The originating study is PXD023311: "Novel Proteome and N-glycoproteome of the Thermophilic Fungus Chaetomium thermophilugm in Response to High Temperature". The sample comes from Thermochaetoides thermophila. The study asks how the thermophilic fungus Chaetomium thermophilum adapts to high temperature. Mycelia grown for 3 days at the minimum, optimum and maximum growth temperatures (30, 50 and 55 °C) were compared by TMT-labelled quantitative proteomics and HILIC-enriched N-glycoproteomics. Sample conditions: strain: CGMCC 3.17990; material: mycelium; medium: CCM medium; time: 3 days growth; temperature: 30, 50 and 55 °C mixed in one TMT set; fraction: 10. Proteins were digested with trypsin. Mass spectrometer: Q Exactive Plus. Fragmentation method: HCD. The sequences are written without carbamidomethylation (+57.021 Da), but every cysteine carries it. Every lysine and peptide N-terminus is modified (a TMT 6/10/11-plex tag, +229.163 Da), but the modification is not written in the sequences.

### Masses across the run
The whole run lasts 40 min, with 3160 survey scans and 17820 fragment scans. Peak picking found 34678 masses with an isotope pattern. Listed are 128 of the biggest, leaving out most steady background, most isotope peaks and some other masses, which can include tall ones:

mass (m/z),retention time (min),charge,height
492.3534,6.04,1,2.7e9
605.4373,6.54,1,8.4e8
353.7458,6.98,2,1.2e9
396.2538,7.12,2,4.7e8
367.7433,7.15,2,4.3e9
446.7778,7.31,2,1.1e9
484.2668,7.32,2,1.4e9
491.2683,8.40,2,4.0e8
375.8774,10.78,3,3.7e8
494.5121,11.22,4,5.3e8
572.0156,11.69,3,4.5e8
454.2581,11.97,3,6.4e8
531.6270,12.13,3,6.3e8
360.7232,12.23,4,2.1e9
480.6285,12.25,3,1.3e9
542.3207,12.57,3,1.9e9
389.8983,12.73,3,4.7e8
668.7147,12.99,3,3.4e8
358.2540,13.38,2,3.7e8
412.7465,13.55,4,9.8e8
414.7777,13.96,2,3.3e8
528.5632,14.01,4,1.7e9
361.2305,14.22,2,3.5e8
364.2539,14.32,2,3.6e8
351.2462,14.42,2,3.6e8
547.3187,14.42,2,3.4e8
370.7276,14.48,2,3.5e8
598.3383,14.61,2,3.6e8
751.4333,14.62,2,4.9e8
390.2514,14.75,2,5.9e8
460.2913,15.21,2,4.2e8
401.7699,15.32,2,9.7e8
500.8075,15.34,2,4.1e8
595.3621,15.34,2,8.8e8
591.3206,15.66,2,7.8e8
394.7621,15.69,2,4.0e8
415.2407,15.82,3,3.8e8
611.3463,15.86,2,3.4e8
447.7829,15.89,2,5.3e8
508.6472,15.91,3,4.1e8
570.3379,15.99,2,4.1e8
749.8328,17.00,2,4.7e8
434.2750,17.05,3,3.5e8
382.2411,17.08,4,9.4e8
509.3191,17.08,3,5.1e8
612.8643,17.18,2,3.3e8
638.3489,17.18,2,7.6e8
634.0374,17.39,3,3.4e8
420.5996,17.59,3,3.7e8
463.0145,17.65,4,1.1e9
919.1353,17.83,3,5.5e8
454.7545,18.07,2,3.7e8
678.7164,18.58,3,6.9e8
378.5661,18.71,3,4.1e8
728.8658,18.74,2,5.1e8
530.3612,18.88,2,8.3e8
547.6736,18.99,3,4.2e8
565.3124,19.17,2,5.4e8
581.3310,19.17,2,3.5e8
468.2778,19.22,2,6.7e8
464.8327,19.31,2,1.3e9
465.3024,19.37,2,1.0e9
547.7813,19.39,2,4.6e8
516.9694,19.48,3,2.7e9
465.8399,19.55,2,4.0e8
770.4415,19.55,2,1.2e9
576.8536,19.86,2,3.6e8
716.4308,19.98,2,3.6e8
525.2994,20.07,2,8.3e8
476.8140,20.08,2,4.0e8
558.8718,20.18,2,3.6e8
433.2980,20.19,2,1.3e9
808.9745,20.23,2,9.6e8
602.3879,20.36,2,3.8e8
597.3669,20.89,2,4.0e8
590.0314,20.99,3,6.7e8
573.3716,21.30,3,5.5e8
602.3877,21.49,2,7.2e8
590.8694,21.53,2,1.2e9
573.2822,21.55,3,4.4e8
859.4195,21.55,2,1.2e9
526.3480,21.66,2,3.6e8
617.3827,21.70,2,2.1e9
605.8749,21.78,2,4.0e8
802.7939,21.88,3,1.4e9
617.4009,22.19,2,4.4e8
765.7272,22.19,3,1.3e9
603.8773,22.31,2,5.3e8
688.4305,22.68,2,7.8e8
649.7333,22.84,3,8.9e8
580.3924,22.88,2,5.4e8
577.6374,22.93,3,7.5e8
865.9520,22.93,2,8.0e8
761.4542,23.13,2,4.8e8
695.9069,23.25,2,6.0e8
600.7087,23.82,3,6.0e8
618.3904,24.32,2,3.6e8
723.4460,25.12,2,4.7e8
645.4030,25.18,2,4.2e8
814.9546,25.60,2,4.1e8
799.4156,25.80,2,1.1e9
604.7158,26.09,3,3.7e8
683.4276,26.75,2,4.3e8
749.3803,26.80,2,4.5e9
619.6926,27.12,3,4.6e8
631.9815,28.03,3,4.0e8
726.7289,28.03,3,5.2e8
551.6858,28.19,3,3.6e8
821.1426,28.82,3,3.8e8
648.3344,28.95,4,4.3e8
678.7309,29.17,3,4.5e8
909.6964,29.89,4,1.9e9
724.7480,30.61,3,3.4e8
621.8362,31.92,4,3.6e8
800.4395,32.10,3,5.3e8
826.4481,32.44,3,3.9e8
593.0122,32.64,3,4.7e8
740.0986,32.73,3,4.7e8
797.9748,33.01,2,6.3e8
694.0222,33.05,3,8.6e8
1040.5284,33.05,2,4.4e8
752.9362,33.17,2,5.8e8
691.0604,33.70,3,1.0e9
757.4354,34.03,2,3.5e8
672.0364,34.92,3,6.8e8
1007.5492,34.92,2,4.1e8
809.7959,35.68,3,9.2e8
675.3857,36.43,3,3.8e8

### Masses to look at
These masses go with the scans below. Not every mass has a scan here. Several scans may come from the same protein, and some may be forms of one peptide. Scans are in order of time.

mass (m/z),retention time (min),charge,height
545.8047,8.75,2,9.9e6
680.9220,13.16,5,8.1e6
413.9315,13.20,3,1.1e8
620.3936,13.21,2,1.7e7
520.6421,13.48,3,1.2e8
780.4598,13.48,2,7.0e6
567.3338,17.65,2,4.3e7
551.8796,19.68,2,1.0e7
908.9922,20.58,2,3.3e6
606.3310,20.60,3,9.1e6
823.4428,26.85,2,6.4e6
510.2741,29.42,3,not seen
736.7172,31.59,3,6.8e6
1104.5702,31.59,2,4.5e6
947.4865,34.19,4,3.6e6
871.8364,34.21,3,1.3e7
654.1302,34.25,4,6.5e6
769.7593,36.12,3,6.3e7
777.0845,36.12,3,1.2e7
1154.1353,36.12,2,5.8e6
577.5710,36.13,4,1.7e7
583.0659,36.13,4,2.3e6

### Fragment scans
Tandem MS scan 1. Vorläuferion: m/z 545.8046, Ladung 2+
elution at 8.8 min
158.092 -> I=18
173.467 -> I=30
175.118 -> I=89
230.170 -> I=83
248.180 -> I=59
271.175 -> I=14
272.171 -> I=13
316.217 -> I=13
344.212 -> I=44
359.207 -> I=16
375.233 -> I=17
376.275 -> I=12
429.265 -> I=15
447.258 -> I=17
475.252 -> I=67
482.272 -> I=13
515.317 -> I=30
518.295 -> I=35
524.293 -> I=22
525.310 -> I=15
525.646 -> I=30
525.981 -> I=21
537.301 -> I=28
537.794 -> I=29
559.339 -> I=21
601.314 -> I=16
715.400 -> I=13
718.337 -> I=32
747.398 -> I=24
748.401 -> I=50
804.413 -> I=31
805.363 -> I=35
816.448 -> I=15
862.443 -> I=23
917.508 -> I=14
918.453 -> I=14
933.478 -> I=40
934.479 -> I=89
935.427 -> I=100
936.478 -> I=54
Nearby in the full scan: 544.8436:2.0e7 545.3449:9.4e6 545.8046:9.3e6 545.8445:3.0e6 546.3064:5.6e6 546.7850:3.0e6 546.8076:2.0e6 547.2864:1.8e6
Annotation: 175.118 is y1 +R, 375.233 is y3 +SL, 747.398 is y7, 344.212 is b1 +N, 158.092 is y1-NH3, 271.175 is y2-NH3, 316.217 is a1, 537.301 is p-NH3^2, 230.170 is cleaved tag
Peptide call: NPSSTSLR
P(correct): 0.90
Source protein: Uncharacterized protein (CTHT_0019780, G0S360, Chaetomium thermophilum)

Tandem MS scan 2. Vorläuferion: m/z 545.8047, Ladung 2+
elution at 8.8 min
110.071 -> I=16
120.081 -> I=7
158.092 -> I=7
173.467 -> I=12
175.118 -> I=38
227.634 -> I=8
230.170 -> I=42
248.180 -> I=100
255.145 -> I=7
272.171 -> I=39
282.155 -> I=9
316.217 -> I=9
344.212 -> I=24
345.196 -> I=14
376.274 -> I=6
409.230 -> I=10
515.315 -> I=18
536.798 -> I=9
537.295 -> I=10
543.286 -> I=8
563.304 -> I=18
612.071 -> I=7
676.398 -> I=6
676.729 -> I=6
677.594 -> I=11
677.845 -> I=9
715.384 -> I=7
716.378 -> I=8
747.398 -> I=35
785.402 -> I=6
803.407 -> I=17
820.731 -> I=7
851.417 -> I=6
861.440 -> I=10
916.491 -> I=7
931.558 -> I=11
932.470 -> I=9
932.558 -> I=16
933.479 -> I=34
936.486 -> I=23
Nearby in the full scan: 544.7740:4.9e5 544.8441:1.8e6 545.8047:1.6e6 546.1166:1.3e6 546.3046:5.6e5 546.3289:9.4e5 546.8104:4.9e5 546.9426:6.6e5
The same precursor as scan 1 and at about the same time. Shared peaks include scan 1's b1, y1 and y7.
Annotation: 175.118 is y1 +R, 747.398 is y7, 344.212 is b1 +N, 716.378 is b5, 803.407 is b6 +S, 916.491 is b7 +L, 158.092 is y1-NH3, 785.402 is b6-H2O, 316.217 is a1, 536.798 is p-H2O^2, 537.295 is p-NH3^2, 230.170 is cleaved tag
Peptide call: NPSSTSLR
P(correct): 0.99
Source protein: Uncharacterized protein (CTHT_0019780, G0S360, Chaetomium thermophilum)

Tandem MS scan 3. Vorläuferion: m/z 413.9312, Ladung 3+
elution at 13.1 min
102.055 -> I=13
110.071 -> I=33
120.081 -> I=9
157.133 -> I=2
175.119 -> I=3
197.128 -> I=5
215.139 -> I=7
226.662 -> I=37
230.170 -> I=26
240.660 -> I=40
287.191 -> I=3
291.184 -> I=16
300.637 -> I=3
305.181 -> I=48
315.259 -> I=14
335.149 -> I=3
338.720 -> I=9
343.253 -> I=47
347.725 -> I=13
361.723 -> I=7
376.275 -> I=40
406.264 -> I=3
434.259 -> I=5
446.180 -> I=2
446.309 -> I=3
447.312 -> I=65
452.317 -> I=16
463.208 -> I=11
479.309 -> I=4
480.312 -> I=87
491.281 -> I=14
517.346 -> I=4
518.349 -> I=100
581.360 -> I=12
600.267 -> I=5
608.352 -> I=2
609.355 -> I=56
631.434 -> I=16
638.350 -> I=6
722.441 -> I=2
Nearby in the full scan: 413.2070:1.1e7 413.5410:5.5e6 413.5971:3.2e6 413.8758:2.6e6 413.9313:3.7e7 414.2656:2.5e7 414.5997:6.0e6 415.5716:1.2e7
Annotation: 376.275 is y1 +K, 447.312 is y2 +A, 518.349 is y3 +A, 631.434 is y4 +I, 343.253 is b1 +L, 480.312 is b2 +H, 240.660 is b2^2, 609.355 is b3 +E, 305.181 is b3^2, 722.441 is b4 +I, 361.723 is b4^2, 315.259 is a1, 452.317 is a2, 581.360 is a3, 102.055 is imm(E), 110.071 is imm(H), 230.170 is cleaved tag
Peptide call: LHEIAAK
P(correct): 0.99
Source protein: Major facilitator superfamily (MFS) profile domain-containing protein (CTHT_0033850, G0S5W4, Chaetomium thermophilum)

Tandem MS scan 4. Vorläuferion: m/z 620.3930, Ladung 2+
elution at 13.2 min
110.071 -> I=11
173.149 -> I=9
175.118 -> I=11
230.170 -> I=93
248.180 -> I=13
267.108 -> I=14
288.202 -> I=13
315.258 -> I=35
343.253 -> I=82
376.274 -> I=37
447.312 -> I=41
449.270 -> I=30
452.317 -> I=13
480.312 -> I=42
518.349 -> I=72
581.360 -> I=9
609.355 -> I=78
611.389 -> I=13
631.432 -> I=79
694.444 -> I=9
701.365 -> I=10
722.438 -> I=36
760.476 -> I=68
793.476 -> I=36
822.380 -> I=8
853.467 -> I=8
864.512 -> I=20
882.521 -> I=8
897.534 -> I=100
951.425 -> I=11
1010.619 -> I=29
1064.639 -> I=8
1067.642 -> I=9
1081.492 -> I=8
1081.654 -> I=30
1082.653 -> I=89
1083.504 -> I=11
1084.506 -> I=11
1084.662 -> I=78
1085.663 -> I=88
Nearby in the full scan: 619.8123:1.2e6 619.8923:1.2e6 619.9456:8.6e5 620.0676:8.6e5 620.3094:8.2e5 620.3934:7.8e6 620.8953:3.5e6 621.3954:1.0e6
The same neutral mass as scan 3, in a different charge state and at about the same time. Shared peaks include scan 3's b1, b2, b3, b4, y1, y2, y3 and y4.
Annotation: 376.274 is y1 +K, 447.312 is y2 +A, 518.349 is y3 +A, 631.432 is y4 +I, 760.476 is y5 +E, 897.534 is y6 +H, 449.270 is y6^2, 343.253 is b1 +L, 480.312 is b2 +H, 609.355 is b3 +E, 722.438 is b4 +I, 793.476 is b5 +A, 864.512 is b6 +A, 315.258 is a1, 452.317 is a2, 581.360 is a3, 694.444 is a4, 611.389 is p-H2O^2, 267.108 is internal HE, 110.071 is imm(H), 230.170 is cleaved tag
Peptide call: LHEIAAK
P(correct): 0.99
Source protein: Major facilitator superfamily (MFS) profile domain-containing protein (CTHT_0033850, G0S5W4, Chaetomium thermophilum)

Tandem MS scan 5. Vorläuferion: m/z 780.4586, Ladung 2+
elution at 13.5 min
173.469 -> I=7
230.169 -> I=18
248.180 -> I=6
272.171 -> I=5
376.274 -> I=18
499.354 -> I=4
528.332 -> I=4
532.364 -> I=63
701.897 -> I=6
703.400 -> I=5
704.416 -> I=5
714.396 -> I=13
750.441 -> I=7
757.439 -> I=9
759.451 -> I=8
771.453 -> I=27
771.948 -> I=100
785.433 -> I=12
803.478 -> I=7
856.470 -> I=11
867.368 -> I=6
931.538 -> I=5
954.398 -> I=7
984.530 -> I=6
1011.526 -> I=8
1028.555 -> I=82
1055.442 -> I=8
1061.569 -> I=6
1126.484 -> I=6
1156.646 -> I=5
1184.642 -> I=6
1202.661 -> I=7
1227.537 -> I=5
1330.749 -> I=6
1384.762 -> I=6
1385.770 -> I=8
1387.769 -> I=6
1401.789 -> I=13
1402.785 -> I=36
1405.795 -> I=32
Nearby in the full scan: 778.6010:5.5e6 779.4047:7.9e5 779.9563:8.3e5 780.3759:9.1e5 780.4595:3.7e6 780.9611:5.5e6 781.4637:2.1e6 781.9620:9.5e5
Annotation: 376.274 is y1 +K, 532.364 is y3 +GV, 704.416 is y5 +GD, 803.478 is y6 +V, 1061.569 is y8 +EE, 499.354 is b2 +IR, 757.439 is b4 +EE, 1028.555 is b7 +VGD, 1184.642 is b9 +GV, 1011.526 is b7-NH3, 1156.646 is a9, 771.453 is p-H2O^2, 771.948 is p-NH3^2, 230.169 is cleaved tag
Peptide call: IREEVGDGVK
P(correct): 0.99
Source protein: Major facilitator superfamily (MFS) profile domain-containing protein (CTHT_0033850, G0S5W4, Chaetomium thermophilum)

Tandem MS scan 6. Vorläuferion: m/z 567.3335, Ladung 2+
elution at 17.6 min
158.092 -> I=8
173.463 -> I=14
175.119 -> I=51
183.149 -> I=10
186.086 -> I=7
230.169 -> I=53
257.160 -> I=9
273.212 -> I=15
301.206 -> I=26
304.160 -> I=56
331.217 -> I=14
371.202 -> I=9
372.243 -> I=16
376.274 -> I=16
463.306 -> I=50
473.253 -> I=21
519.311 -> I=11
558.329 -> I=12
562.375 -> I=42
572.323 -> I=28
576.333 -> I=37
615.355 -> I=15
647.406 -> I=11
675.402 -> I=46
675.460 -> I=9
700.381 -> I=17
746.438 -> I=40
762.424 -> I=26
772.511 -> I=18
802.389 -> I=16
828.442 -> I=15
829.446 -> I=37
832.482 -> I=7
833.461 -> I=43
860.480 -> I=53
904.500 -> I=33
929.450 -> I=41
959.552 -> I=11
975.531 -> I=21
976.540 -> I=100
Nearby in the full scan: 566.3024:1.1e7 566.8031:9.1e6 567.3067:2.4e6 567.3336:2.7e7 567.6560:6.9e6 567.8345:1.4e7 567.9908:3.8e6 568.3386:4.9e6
Annotation: 175.119 is y1 +R, 558.329 is y5, 615.355 is y6 +G, 762.424 is y7 +F, 833.461 is y8 +A, 301.206 is b1 +A, 372.243 is b2 +A, 519.311 is b3 +F, 576.333 is b4 +G, 675.402 is b5 +V, 746.438 is b6 +A, 860.480 is b7 +N, 959.552 is b8 +V, 158.092 is y1-NH3, 257.160 is y2-NH3, 371.202 is y3-NH3, 273.212 is a1, 647.406 is a5, 832.482 is a7, 186.086 is internal AN, 230.169 is cleaved tag
Peptide call: AAFGVANVR
P(correct): 0.99
Source protein: Prohibitin-like protein (CTHT_0006590, G0RYG3, Chaetomium thermophilum)

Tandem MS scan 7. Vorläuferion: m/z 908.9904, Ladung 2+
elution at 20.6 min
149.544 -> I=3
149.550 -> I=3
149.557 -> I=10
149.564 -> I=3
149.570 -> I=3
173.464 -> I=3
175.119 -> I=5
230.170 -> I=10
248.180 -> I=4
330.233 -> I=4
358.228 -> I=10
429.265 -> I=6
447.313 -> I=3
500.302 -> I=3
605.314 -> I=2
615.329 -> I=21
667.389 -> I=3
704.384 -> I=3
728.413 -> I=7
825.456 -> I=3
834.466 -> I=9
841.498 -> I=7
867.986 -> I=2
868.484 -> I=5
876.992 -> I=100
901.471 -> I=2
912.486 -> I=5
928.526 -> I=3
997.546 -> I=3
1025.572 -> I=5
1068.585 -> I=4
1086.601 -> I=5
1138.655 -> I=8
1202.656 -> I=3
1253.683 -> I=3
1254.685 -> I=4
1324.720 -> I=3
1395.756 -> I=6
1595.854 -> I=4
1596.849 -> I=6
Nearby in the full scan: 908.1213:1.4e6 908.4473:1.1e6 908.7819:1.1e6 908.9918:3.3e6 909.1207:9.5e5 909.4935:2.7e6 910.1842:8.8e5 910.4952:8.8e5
Annotation: 175.119 is y1 +R, 1202.656 is y11, 358.228 is b1 +Q, 429.265 is b2 +A, 500.302 is b3 +A, 615.329 is b4 +D, 728.413 is b5 +I, 841.498 is b6 +L, 928.526 is b7 +S, 1086.601 is b9 +SA, 1254.685 is b11 +PA, 667.389 is y6-CH4SO, 825.456 is y8-CH4SO, 912.486 is y9-CH4SO, 1025.572 is y10-CH4SO, 1138.655 is y11-CH4SO, 1253.683 is y12-CH4SO, 1324.720 is y13-CH4SO, 1395.756 is y14-CH4SO, 997.546 is b8-H2O, 1068.585 is b9-H2O, 330.233 is a1, 876.992 is p-CH4SO^2, 230.170 is cleaved tag
Peptide call: QAADILSSAPAM(ox)QIR
P(correct): 0.99
Source protein: Prohibitin-like protein (CTHT_0006590, G0RYG3, Chaetomium thermophilum)

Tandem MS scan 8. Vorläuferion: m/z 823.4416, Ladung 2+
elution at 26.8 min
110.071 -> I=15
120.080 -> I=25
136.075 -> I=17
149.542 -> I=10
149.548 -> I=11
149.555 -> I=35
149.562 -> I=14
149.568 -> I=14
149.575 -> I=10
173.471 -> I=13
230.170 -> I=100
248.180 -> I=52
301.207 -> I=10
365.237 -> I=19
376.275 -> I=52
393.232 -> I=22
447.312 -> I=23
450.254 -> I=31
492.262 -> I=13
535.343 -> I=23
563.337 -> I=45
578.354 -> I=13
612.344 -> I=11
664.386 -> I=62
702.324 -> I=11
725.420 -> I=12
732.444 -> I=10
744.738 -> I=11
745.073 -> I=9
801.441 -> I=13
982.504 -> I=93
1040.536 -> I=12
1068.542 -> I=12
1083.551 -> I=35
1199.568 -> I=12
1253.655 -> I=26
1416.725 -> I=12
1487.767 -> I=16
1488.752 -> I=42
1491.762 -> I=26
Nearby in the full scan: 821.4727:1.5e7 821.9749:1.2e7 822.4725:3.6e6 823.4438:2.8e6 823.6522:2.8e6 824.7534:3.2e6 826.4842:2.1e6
Annotation: 376.275 is y1 +K, 447.312 is y2 +A, 578.354 is y3 +M, 725.420 is y4 +F, 982.504 is y6 +PC, 1083.551 is y7 +T, 1253.655 is y9 +GI, 393.232 is b1 +Y, 450.254 is b2 +G, 563.337 is b3 +I, 664.386 is b4 +T, 1068.542 is b7 +PCF, 1199.568 is b8 +M, 365.237 is a1, 535.343 is a3, 1040.536 is a7, 120.080 is imm(F), 136.075 is imm(Y), 230.170 is cleaved tag
Peptide call: YGITPCFMAK
P(correct): 0.90

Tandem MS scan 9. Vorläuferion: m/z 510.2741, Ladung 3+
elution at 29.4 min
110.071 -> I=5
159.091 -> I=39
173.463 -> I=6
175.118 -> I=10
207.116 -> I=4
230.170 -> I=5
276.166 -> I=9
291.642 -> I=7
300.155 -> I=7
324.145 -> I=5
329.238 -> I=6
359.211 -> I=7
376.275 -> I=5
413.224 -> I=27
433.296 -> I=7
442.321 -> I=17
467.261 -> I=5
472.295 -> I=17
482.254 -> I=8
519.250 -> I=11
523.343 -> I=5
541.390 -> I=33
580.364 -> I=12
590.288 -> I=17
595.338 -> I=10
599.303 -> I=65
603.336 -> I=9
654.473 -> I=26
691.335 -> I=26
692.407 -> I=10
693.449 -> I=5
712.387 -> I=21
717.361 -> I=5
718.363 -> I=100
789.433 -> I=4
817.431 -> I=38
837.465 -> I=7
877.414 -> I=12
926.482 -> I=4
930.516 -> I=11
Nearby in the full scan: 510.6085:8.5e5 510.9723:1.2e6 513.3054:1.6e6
Annotation: 175.118 is y1 +R, 276.166 is y2 +T, 413.224 is y3 +H, 207.116 is y3^2, 599.303 is y4 +W, 300.155 is y4^2, 712.387 is y5 +I, 926.482 is y7 +DV, 359.211 is b1 +E, 472.295 is b2 +L, 603.336 is b3 +M, 718.363 is b4 +D, 817.431 is b5 +V, 930.516 is b6 +I, 291.642 is y4-NH3^2, 789.433 is a5, 324.145 is internal WH, 110.071 is imm(H), 159.091 is imm(W), 230.170 is cleaved tag
Peptide call: ELMDVIWHTR
P(correct): 0.99
Source protein: AAA+ ATPase domain-containing protein (CTHT_0069740, G0SHE5, Chaetomium thermophilum)

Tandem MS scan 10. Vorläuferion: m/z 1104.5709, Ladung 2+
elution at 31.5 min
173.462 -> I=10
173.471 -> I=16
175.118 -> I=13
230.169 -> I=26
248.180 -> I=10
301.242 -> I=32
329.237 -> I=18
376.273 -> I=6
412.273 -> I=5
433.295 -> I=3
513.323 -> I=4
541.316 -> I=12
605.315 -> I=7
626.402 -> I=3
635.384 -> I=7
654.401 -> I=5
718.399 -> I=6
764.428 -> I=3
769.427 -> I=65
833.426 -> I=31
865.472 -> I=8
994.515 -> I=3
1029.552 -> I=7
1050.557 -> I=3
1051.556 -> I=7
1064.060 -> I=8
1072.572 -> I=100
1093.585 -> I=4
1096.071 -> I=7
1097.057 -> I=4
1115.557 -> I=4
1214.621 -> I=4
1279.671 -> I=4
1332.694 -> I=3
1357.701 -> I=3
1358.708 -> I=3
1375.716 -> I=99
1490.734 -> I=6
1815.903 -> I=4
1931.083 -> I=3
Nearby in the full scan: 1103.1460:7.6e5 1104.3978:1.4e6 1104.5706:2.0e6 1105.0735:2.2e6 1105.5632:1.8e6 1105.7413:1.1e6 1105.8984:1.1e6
Annotation: 175.118 is y1 +R, 635.384 is y5, 764.428 is y6 +E, 865.472 is y7 +T, 994.515 is y8 +E, 1093.585 is y9 +V, 1375.716 is y12 +PGQ, 1490.734 is y13 +D, 329.237 is b1 +V, 605.315 is b3 +M(ox)E, 718.399 is b4 +I, 833.426 is b5 +D, 1115.557 is b8 +PGQ, 1214.621 is b9 +V, 1357.701 is y12-H2O, 1815.903 is y16-CH4SO, 412.273 is b2-CH4SO, 541.316 is b3-CH4SO, 654.401 is b4-CH4SO, 769.427 is b5-CH4SO, 1051.556 is b8-CH4SO, 1279.671 is b10-CH4SO, 301.242 is a1, 1072.572 is p-CH4SO^2, 230.169 is cleaved tag, 1358.708 is y12-H2O 13C
Peptide call: VM(ox)EIDPGQVETEFSIIR
P(correct): 0.99
Source protein: Major facilitator superfamily (MFS) profile domain-containing protein (CTHT_0033850, G0S5W4, Chaetomium thermophilum)

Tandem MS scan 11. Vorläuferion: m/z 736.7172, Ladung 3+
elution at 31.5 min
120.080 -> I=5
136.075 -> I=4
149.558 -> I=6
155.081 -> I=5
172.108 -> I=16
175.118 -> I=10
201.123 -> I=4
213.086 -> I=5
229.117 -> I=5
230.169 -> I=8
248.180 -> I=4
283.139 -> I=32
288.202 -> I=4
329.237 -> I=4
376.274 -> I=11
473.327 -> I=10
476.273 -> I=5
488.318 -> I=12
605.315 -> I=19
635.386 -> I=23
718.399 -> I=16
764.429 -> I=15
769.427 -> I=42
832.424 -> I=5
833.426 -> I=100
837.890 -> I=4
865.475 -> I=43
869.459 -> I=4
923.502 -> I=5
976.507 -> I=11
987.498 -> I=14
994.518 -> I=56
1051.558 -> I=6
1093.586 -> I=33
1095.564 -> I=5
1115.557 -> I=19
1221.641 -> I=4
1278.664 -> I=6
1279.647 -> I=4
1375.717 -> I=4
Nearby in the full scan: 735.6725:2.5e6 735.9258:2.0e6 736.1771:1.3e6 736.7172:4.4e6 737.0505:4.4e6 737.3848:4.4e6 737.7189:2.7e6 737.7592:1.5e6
The same neutral mass as scan 10, in a different charge state and at about the same time. Recurring here: that scan's b8, y1, y5, y6, y7, y8, y9 and y12.
Annotation: 175.118 is y1 +R, 288.202 is y2 +I, 488.318 is y4 +SI, 635.386 is y5 +F, 764.429 is y6 +E, 865.475 is y7 +T, 994.518 is y8 +E, 1093.586 is y9 +V, 1221.641 is y10 +Q, 1278.664 is y11 +G, 1375.717 is y12 +P, 329.237 is b1 +V, 476.273 is b2 +M(ox), 605.315 is b3 +E, 718.399 is b4 +I, 833.426 is b5 +D, 987.498 is b7 +PG, 1115.557 is b8 +Q, 976.507 is y8-H2O, 769.427 is b5-CH4SO, 923.502 is b7-CH4SO, 1051.558 is b8-CH4SO, 155.081 is internal PG, 201.123 is internal SI, 213.086 is internal DP, 229.117 is internal ID, 283.139 is internal PGQ, 120.080 is imm(F), 230.169 is cleaved tag
Peptide call: VM(ox)EIDPGQVETEFSIIR
P(correct): 0.99
Source protein: Major facilitator superfamily (MFS) profile domain-containing protein (CTHT_0033850, G0S5W4, Chaetomium thermophilum)

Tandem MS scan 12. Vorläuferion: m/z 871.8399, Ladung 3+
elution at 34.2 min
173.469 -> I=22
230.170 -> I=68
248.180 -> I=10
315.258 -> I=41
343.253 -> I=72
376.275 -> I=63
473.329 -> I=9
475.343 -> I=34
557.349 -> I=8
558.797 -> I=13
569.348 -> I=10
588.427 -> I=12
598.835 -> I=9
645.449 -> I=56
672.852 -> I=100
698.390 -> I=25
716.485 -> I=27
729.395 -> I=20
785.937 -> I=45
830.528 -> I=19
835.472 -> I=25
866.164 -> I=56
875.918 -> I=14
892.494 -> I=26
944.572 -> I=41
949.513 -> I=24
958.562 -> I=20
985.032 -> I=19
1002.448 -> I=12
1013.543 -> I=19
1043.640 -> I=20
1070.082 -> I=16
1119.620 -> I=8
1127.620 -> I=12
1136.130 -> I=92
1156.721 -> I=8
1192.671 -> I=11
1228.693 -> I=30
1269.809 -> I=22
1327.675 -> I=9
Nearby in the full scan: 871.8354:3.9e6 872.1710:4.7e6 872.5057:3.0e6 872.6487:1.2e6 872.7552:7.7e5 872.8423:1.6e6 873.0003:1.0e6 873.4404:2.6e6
Annotation: 376.275 is y1 +K, 475.343 is y2 +V, 588.427 is y3 +L, 645.449 is y4 +G, 716.485 is y5 +A, 830.528 is y6 +N, 944.572 is y7 +N, 1043.640 is y8 +V, 1156.721 is y9 +L, 1269.809 is y10 +I, 958.562 is y15^2, 1136.130 is y18^2 +PEE, 343.253 is b1 +L, 569.348 is b3 +PE, 698.390 is b4 +E, 558.797 is b7^2 +FRD, 672.852 is b9^2 +ID, 729.395 is b10^2 +I, 785.937 is b11^2 +L, 835.472 is b12^2 +V, 892.494 is b13^2 +N, 949.513 is b14^2 +N, 985.032 is b15^2 +A, 1013.543 is b16^2 +G, 1070.082 is b17^2 +L, 1119.620 is b18^2 +V, 1127.620 is y18-NH3^2, 1327.675 is b9-NH3, 315.258 is a1, 866.164 is p-NH3^3, 230.170 is cleaved tag
Peptide call: LPEEFRDIDILVNNAGLVK
P(correct): 0.99
Source protein: Major facilitator superfamily (MFS) profile domain-containing protein (CTHT_0033850, G0S5W4, Chaetomium thermophilum)

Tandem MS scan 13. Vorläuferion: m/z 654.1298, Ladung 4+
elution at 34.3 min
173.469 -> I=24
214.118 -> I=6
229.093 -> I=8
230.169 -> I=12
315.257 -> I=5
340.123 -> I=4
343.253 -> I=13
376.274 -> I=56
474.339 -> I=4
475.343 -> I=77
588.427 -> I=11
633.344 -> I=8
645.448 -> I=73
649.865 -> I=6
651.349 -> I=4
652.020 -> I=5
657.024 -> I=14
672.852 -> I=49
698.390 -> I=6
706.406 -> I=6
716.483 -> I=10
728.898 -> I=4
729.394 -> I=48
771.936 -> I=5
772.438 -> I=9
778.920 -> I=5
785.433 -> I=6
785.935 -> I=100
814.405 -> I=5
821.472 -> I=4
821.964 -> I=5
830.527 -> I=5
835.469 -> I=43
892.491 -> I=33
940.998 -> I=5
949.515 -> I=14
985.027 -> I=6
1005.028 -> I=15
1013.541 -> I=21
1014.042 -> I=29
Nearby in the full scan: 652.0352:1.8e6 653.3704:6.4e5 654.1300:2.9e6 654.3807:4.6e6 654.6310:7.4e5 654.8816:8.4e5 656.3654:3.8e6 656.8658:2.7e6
The same neutral mass as scan 12, at another charge and at about the same time. Shared peaks include that scan's b15^2, b16^2, y1, y2, y3, y4, y5 and y6.
Annotation: 376.274 is y1 +K, 475.343 is y2 +V, 588.427 is y3 +L, 645.448 is y4 +G, 716.483 is y5 +A, 830.527 is y6 +N, 343.253 is b1 +L, 698.390 is b4 +PEE, 672.852 is b9^2, 729.394 is b10^2 +I, 785.935 is b11^2 +L, 835.469 is b12^2 +V, 892.491 is b13^2 +N, 949.515 is b14^2 +N, 985.027 is b15^2 +A, 1013.541 is b16^2 +G, 940.998 is b14-NH3^2, 1005.028 is b16-NH3^2, 315.257 is a1, 214.118 is internal VN, 229.093 is internal NN, 230.169 is cleaved tag, 1014.042 is b16^2 13C
Peptide call: LPEEFRDIDILVNNAGLVK
P(correct): 0.99
Source protein: Major facilitator superfamily (MFS) profile domain-containing protein (CTHT_0033850, G0S5W4, Chaetomium thermophilum)

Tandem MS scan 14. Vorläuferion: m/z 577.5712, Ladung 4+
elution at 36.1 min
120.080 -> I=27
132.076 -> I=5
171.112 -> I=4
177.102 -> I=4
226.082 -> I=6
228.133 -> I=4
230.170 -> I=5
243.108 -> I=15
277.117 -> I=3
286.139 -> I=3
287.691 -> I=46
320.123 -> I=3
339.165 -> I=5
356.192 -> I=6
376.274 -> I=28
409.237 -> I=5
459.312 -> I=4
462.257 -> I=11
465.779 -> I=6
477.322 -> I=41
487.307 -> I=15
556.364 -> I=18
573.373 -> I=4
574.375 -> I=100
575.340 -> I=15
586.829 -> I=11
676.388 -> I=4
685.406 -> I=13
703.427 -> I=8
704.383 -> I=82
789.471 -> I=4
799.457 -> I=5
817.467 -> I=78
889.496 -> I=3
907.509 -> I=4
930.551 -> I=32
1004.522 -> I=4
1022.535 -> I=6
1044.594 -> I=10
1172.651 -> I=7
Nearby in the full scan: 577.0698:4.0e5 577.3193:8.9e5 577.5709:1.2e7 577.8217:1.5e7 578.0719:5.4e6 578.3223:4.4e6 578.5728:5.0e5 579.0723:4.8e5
Annotation: 376.274 is y1 +K, 477.322 is y2 +T, 574.375 is y3 +P, 287.691 is y3^2, 907.509 is y6 +GFE, 1022.535 is y7 +D, 462.257 is b2 +TM, 575.340 is b3 +L, 704.383 is b4 +E, 817.467 is b5 +L, 930.551 is b6 +L, 1044.594 is b7 +N, 1172.651 is b8 +Q, 459.312 is y2-H2O, 556.364 is y3-H2O, 685.406 is y4-H2O, 889.496 is y6-H2O, 1004.522 is y7-H2O, 799.457 is b5-H2O, 676.388 is a4, 789.471 is a5, 228.133 is internal LN, 243.108 is internal NQ, 277.117 is internal FE, 286.139 is internal LDG, 320.123 is internal DGF, 356.192 is internal LNQ, 120.080 is imm(F), 230.170 is cleaved tag
Peptide call: TMLELLNQLDGFEPTK
P(correct): 0.99
Source protein: 26S proteasome regulatory subunit 8 homolog (CTHT_0007690, G0RYS1, Chaetomium thermophilum)

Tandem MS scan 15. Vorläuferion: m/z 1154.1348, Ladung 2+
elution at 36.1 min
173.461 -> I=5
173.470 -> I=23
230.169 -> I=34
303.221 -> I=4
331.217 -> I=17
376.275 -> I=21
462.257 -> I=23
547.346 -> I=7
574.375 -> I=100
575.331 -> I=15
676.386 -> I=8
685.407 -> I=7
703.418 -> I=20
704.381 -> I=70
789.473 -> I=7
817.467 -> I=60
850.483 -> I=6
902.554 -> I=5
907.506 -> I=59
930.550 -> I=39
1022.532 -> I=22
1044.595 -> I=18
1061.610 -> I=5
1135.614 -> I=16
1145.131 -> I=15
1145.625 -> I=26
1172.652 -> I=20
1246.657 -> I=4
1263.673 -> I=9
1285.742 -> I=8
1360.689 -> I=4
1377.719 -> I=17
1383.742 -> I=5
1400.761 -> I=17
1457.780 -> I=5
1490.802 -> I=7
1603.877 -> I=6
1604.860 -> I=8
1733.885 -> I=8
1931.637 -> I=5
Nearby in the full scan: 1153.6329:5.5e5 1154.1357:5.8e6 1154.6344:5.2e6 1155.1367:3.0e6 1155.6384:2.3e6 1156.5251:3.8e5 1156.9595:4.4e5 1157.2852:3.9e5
Same neutral mass as scan 14, at another charge and at about the same time. Shared peaks include scan 14's b5, b6, b7, b8, y1, y3, y6 and y7.
Annotation: 376.275 is y1 +K, 574.375 is y3 +PT, 703.418 is y4 +E, 850.483 is y5 +F, 907.506 is y6 +G, 1022.532 is y7 +D, 1135.614 is y8 +L, 1263.673 is y9 +Q, 1377.719 is y10 +N, 1490.802 is y11 +L, 1603.877 is y12 +L, 331.217 is b1 +T, 462.257 is b2 +M, 704.381 is b4 +LE, 817.467 is b5 +L, 930.550 is b6 +L, 1044.595 is b7 +N, 1172.652 is b8 +Q, 1285.742 is b9 +L, 1400.761 is b10 +D, 1457.780 is b11 +G, 1604.860 is b12 +F, 1733.885 is b13 +E, 685.407 is y4-H2O, 1246.657 is y9-NH3, 1360.689 is y10-NH3, 1383.742 is b10-NH3, 303.221 is a1, 547.346 is a3, 676.386 is a4, 789.473 is a5, 902.554 is a6, 1145.131 is p-H2O^2, 1145.625 is p-NH3^2, 230.169 is cleaved tag
Peptide call: TMLELLNQLDGFEPTK
P(correct): 0.99
Source protein: 26S proteasome regulatory subunit 8 homolog (CTHT_0007690, G0RYS1, Chaetomium thermophilum)

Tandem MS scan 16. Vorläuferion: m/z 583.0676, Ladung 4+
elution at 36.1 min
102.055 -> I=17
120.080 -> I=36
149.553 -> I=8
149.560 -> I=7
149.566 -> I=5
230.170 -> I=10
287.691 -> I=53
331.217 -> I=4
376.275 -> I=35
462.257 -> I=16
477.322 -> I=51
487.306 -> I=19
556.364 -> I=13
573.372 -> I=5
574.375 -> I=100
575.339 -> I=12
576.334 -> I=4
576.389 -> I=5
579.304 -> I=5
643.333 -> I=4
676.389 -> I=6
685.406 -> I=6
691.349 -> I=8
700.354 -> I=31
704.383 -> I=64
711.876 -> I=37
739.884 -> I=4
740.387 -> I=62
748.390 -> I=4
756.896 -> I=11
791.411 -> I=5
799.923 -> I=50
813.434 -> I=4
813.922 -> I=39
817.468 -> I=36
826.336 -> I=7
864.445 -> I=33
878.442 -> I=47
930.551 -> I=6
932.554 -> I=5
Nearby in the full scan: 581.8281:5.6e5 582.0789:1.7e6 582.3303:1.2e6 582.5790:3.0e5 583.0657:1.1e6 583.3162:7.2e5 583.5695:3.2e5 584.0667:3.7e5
Against scan 14, this peptide measures about 21.99 Da heavier. The peaks in common include that scan's b3, b4, b5, b6, y1, y2, y3 and y3^2.
Annotation: 376.275 is y1 +K, 477.322 is y2 +T, 574.375 is y3 +P, 287.691 is y3^2, 579.304 is y8^2, 643.333 is y9^2 +Q, 700.354 is y10^2 +N, 756.896 is y11^2 +L, 813.434 is y12^2 +L, 331.217 is b1 +T, 462.257 is b2 +M, 575.339 is b3 +L, 704.383 is b4 +E, 817.468 is b5 +L, 930.551 is b6 +L, 556.364 is y3-H2O, 685.406 is y4-H2O, 691.349 is y10-H2O^2, 748.390 is y11-NH3^2, 676.389 is a4, 102.055 is imm(E), 120.080 is imm(F), 230.170 is cleaved tag
Peptide call: TMLELLNQLDGFEPTK with a sodium ion in place of a proton (+21.982 Da); the site is not settled
P(correct): 0.90
Source protein: 26S proteasome regulatory subunit 8 homolog (CTHT_0007690, G0RYS1, Chaetomium thermophilum)

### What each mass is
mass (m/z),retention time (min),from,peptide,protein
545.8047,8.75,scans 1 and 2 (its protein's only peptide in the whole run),NPSSTSLR,Uncharacterized protein (G0S360) (rests on one peptide)
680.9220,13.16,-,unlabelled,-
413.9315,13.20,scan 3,LHEIAAK,Major facilitator superfamily (MFS) profile domain-containing protein (G0S5W4)
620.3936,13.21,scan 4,LHEIAAK,Major facilitator superfamily (MFS) profile domain-containing protein (G0S5W4)
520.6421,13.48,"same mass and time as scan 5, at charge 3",IREEVGDGVK,Major facilitator superfamily (MFS) profile domain-containing protein (G0S5W4)
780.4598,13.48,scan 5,IREEVGDGVK,Major facilitator superfamily (MFS) profile domain-containing protein (G0S5W4)
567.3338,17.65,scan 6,AAFGVANVR,Prohibitin-like protein (G0RYG3)
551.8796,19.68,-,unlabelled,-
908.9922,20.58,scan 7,QAADILSSAPAM(ox)QIR,Prohibitin-like protein (G0RYG3)
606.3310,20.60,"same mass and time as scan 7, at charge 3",QAADILSSAPAM(ox)QIR,Prohibitin-like protein (G0RYG3)
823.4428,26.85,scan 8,YGITPCFMAK,-
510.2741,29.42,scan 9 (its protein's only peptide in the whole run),ELMDVIWHTR,AAA+ ATPase domain-containing protein (G0SHE5) (rests on one peptide)
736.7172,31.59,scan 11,VM(ox)EIDPGQVETEFSIIR,Major facilitator superfamily (MFS) profile domain-containing protein (G0S5W4)
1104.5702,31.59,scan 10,VM(ox)EIDPGQVETEFSIIR,Major facilitator superfamily (MFS) profile domain-containing protein (G0S5W4)
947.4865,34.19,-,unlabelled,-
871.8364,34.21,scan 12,LPEEFRDIDILVNNAGLVK,Major facilitator superfamily (MFS) profile domain-containing protein (G0S5W4)
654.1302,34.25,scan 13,LPEEFRDIDILVNNAGLVK,Major facilitator superfamily (MFS) profile domain-containing protein (G0S5W4)
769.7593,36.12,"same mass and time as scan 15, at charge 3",TMLELLNQLDGFEPTK,26S proteasome regulatory subunit 8 homolog (G0RYS1)
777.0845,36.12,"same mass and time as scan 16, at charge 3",TMLELLNQLDGFEPTK with a sodium ion in place of a proton (+21.982 Da) (unlocalised),26S proteasome regulatory subunit 8 homolog (G0RYS1)
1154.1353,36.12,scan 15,TMLELLNQLDGFEPTK,26S proteasome regulatory subunit 8 homolog (G0RYS1)
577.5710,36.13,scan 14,TMLELLNQLDGFEPTK,26S proteasome regulatory subunit 8 homolog (G0RYS1)
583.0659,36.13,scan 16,TMLELLNQLDGFEPTK with a sodium ion in place of a proton (+21.982 Da); the site is not settled,26S proteasome regulatory subunit 8 homolog (G0RYS1)

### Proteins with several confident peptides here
- Scans 3, 4, 5, 10, 11, 12 and 13: 4 peptides of Major facilitator superfamily (MFS) profile domain-containing protein (CTHT_0033850, G0S5W4, Chaetomium thermophilum). These scans cover residues 515-531, 552-570 and 659-675 of its 738 residues.
- Scans 6 and 7: 2 peptides of Prohibitin-like protein (CTHT_0006590, G0RYG3, Chaetomium thermophilum). These scans cover residues 162-170 and 266-280 of its 361 residues.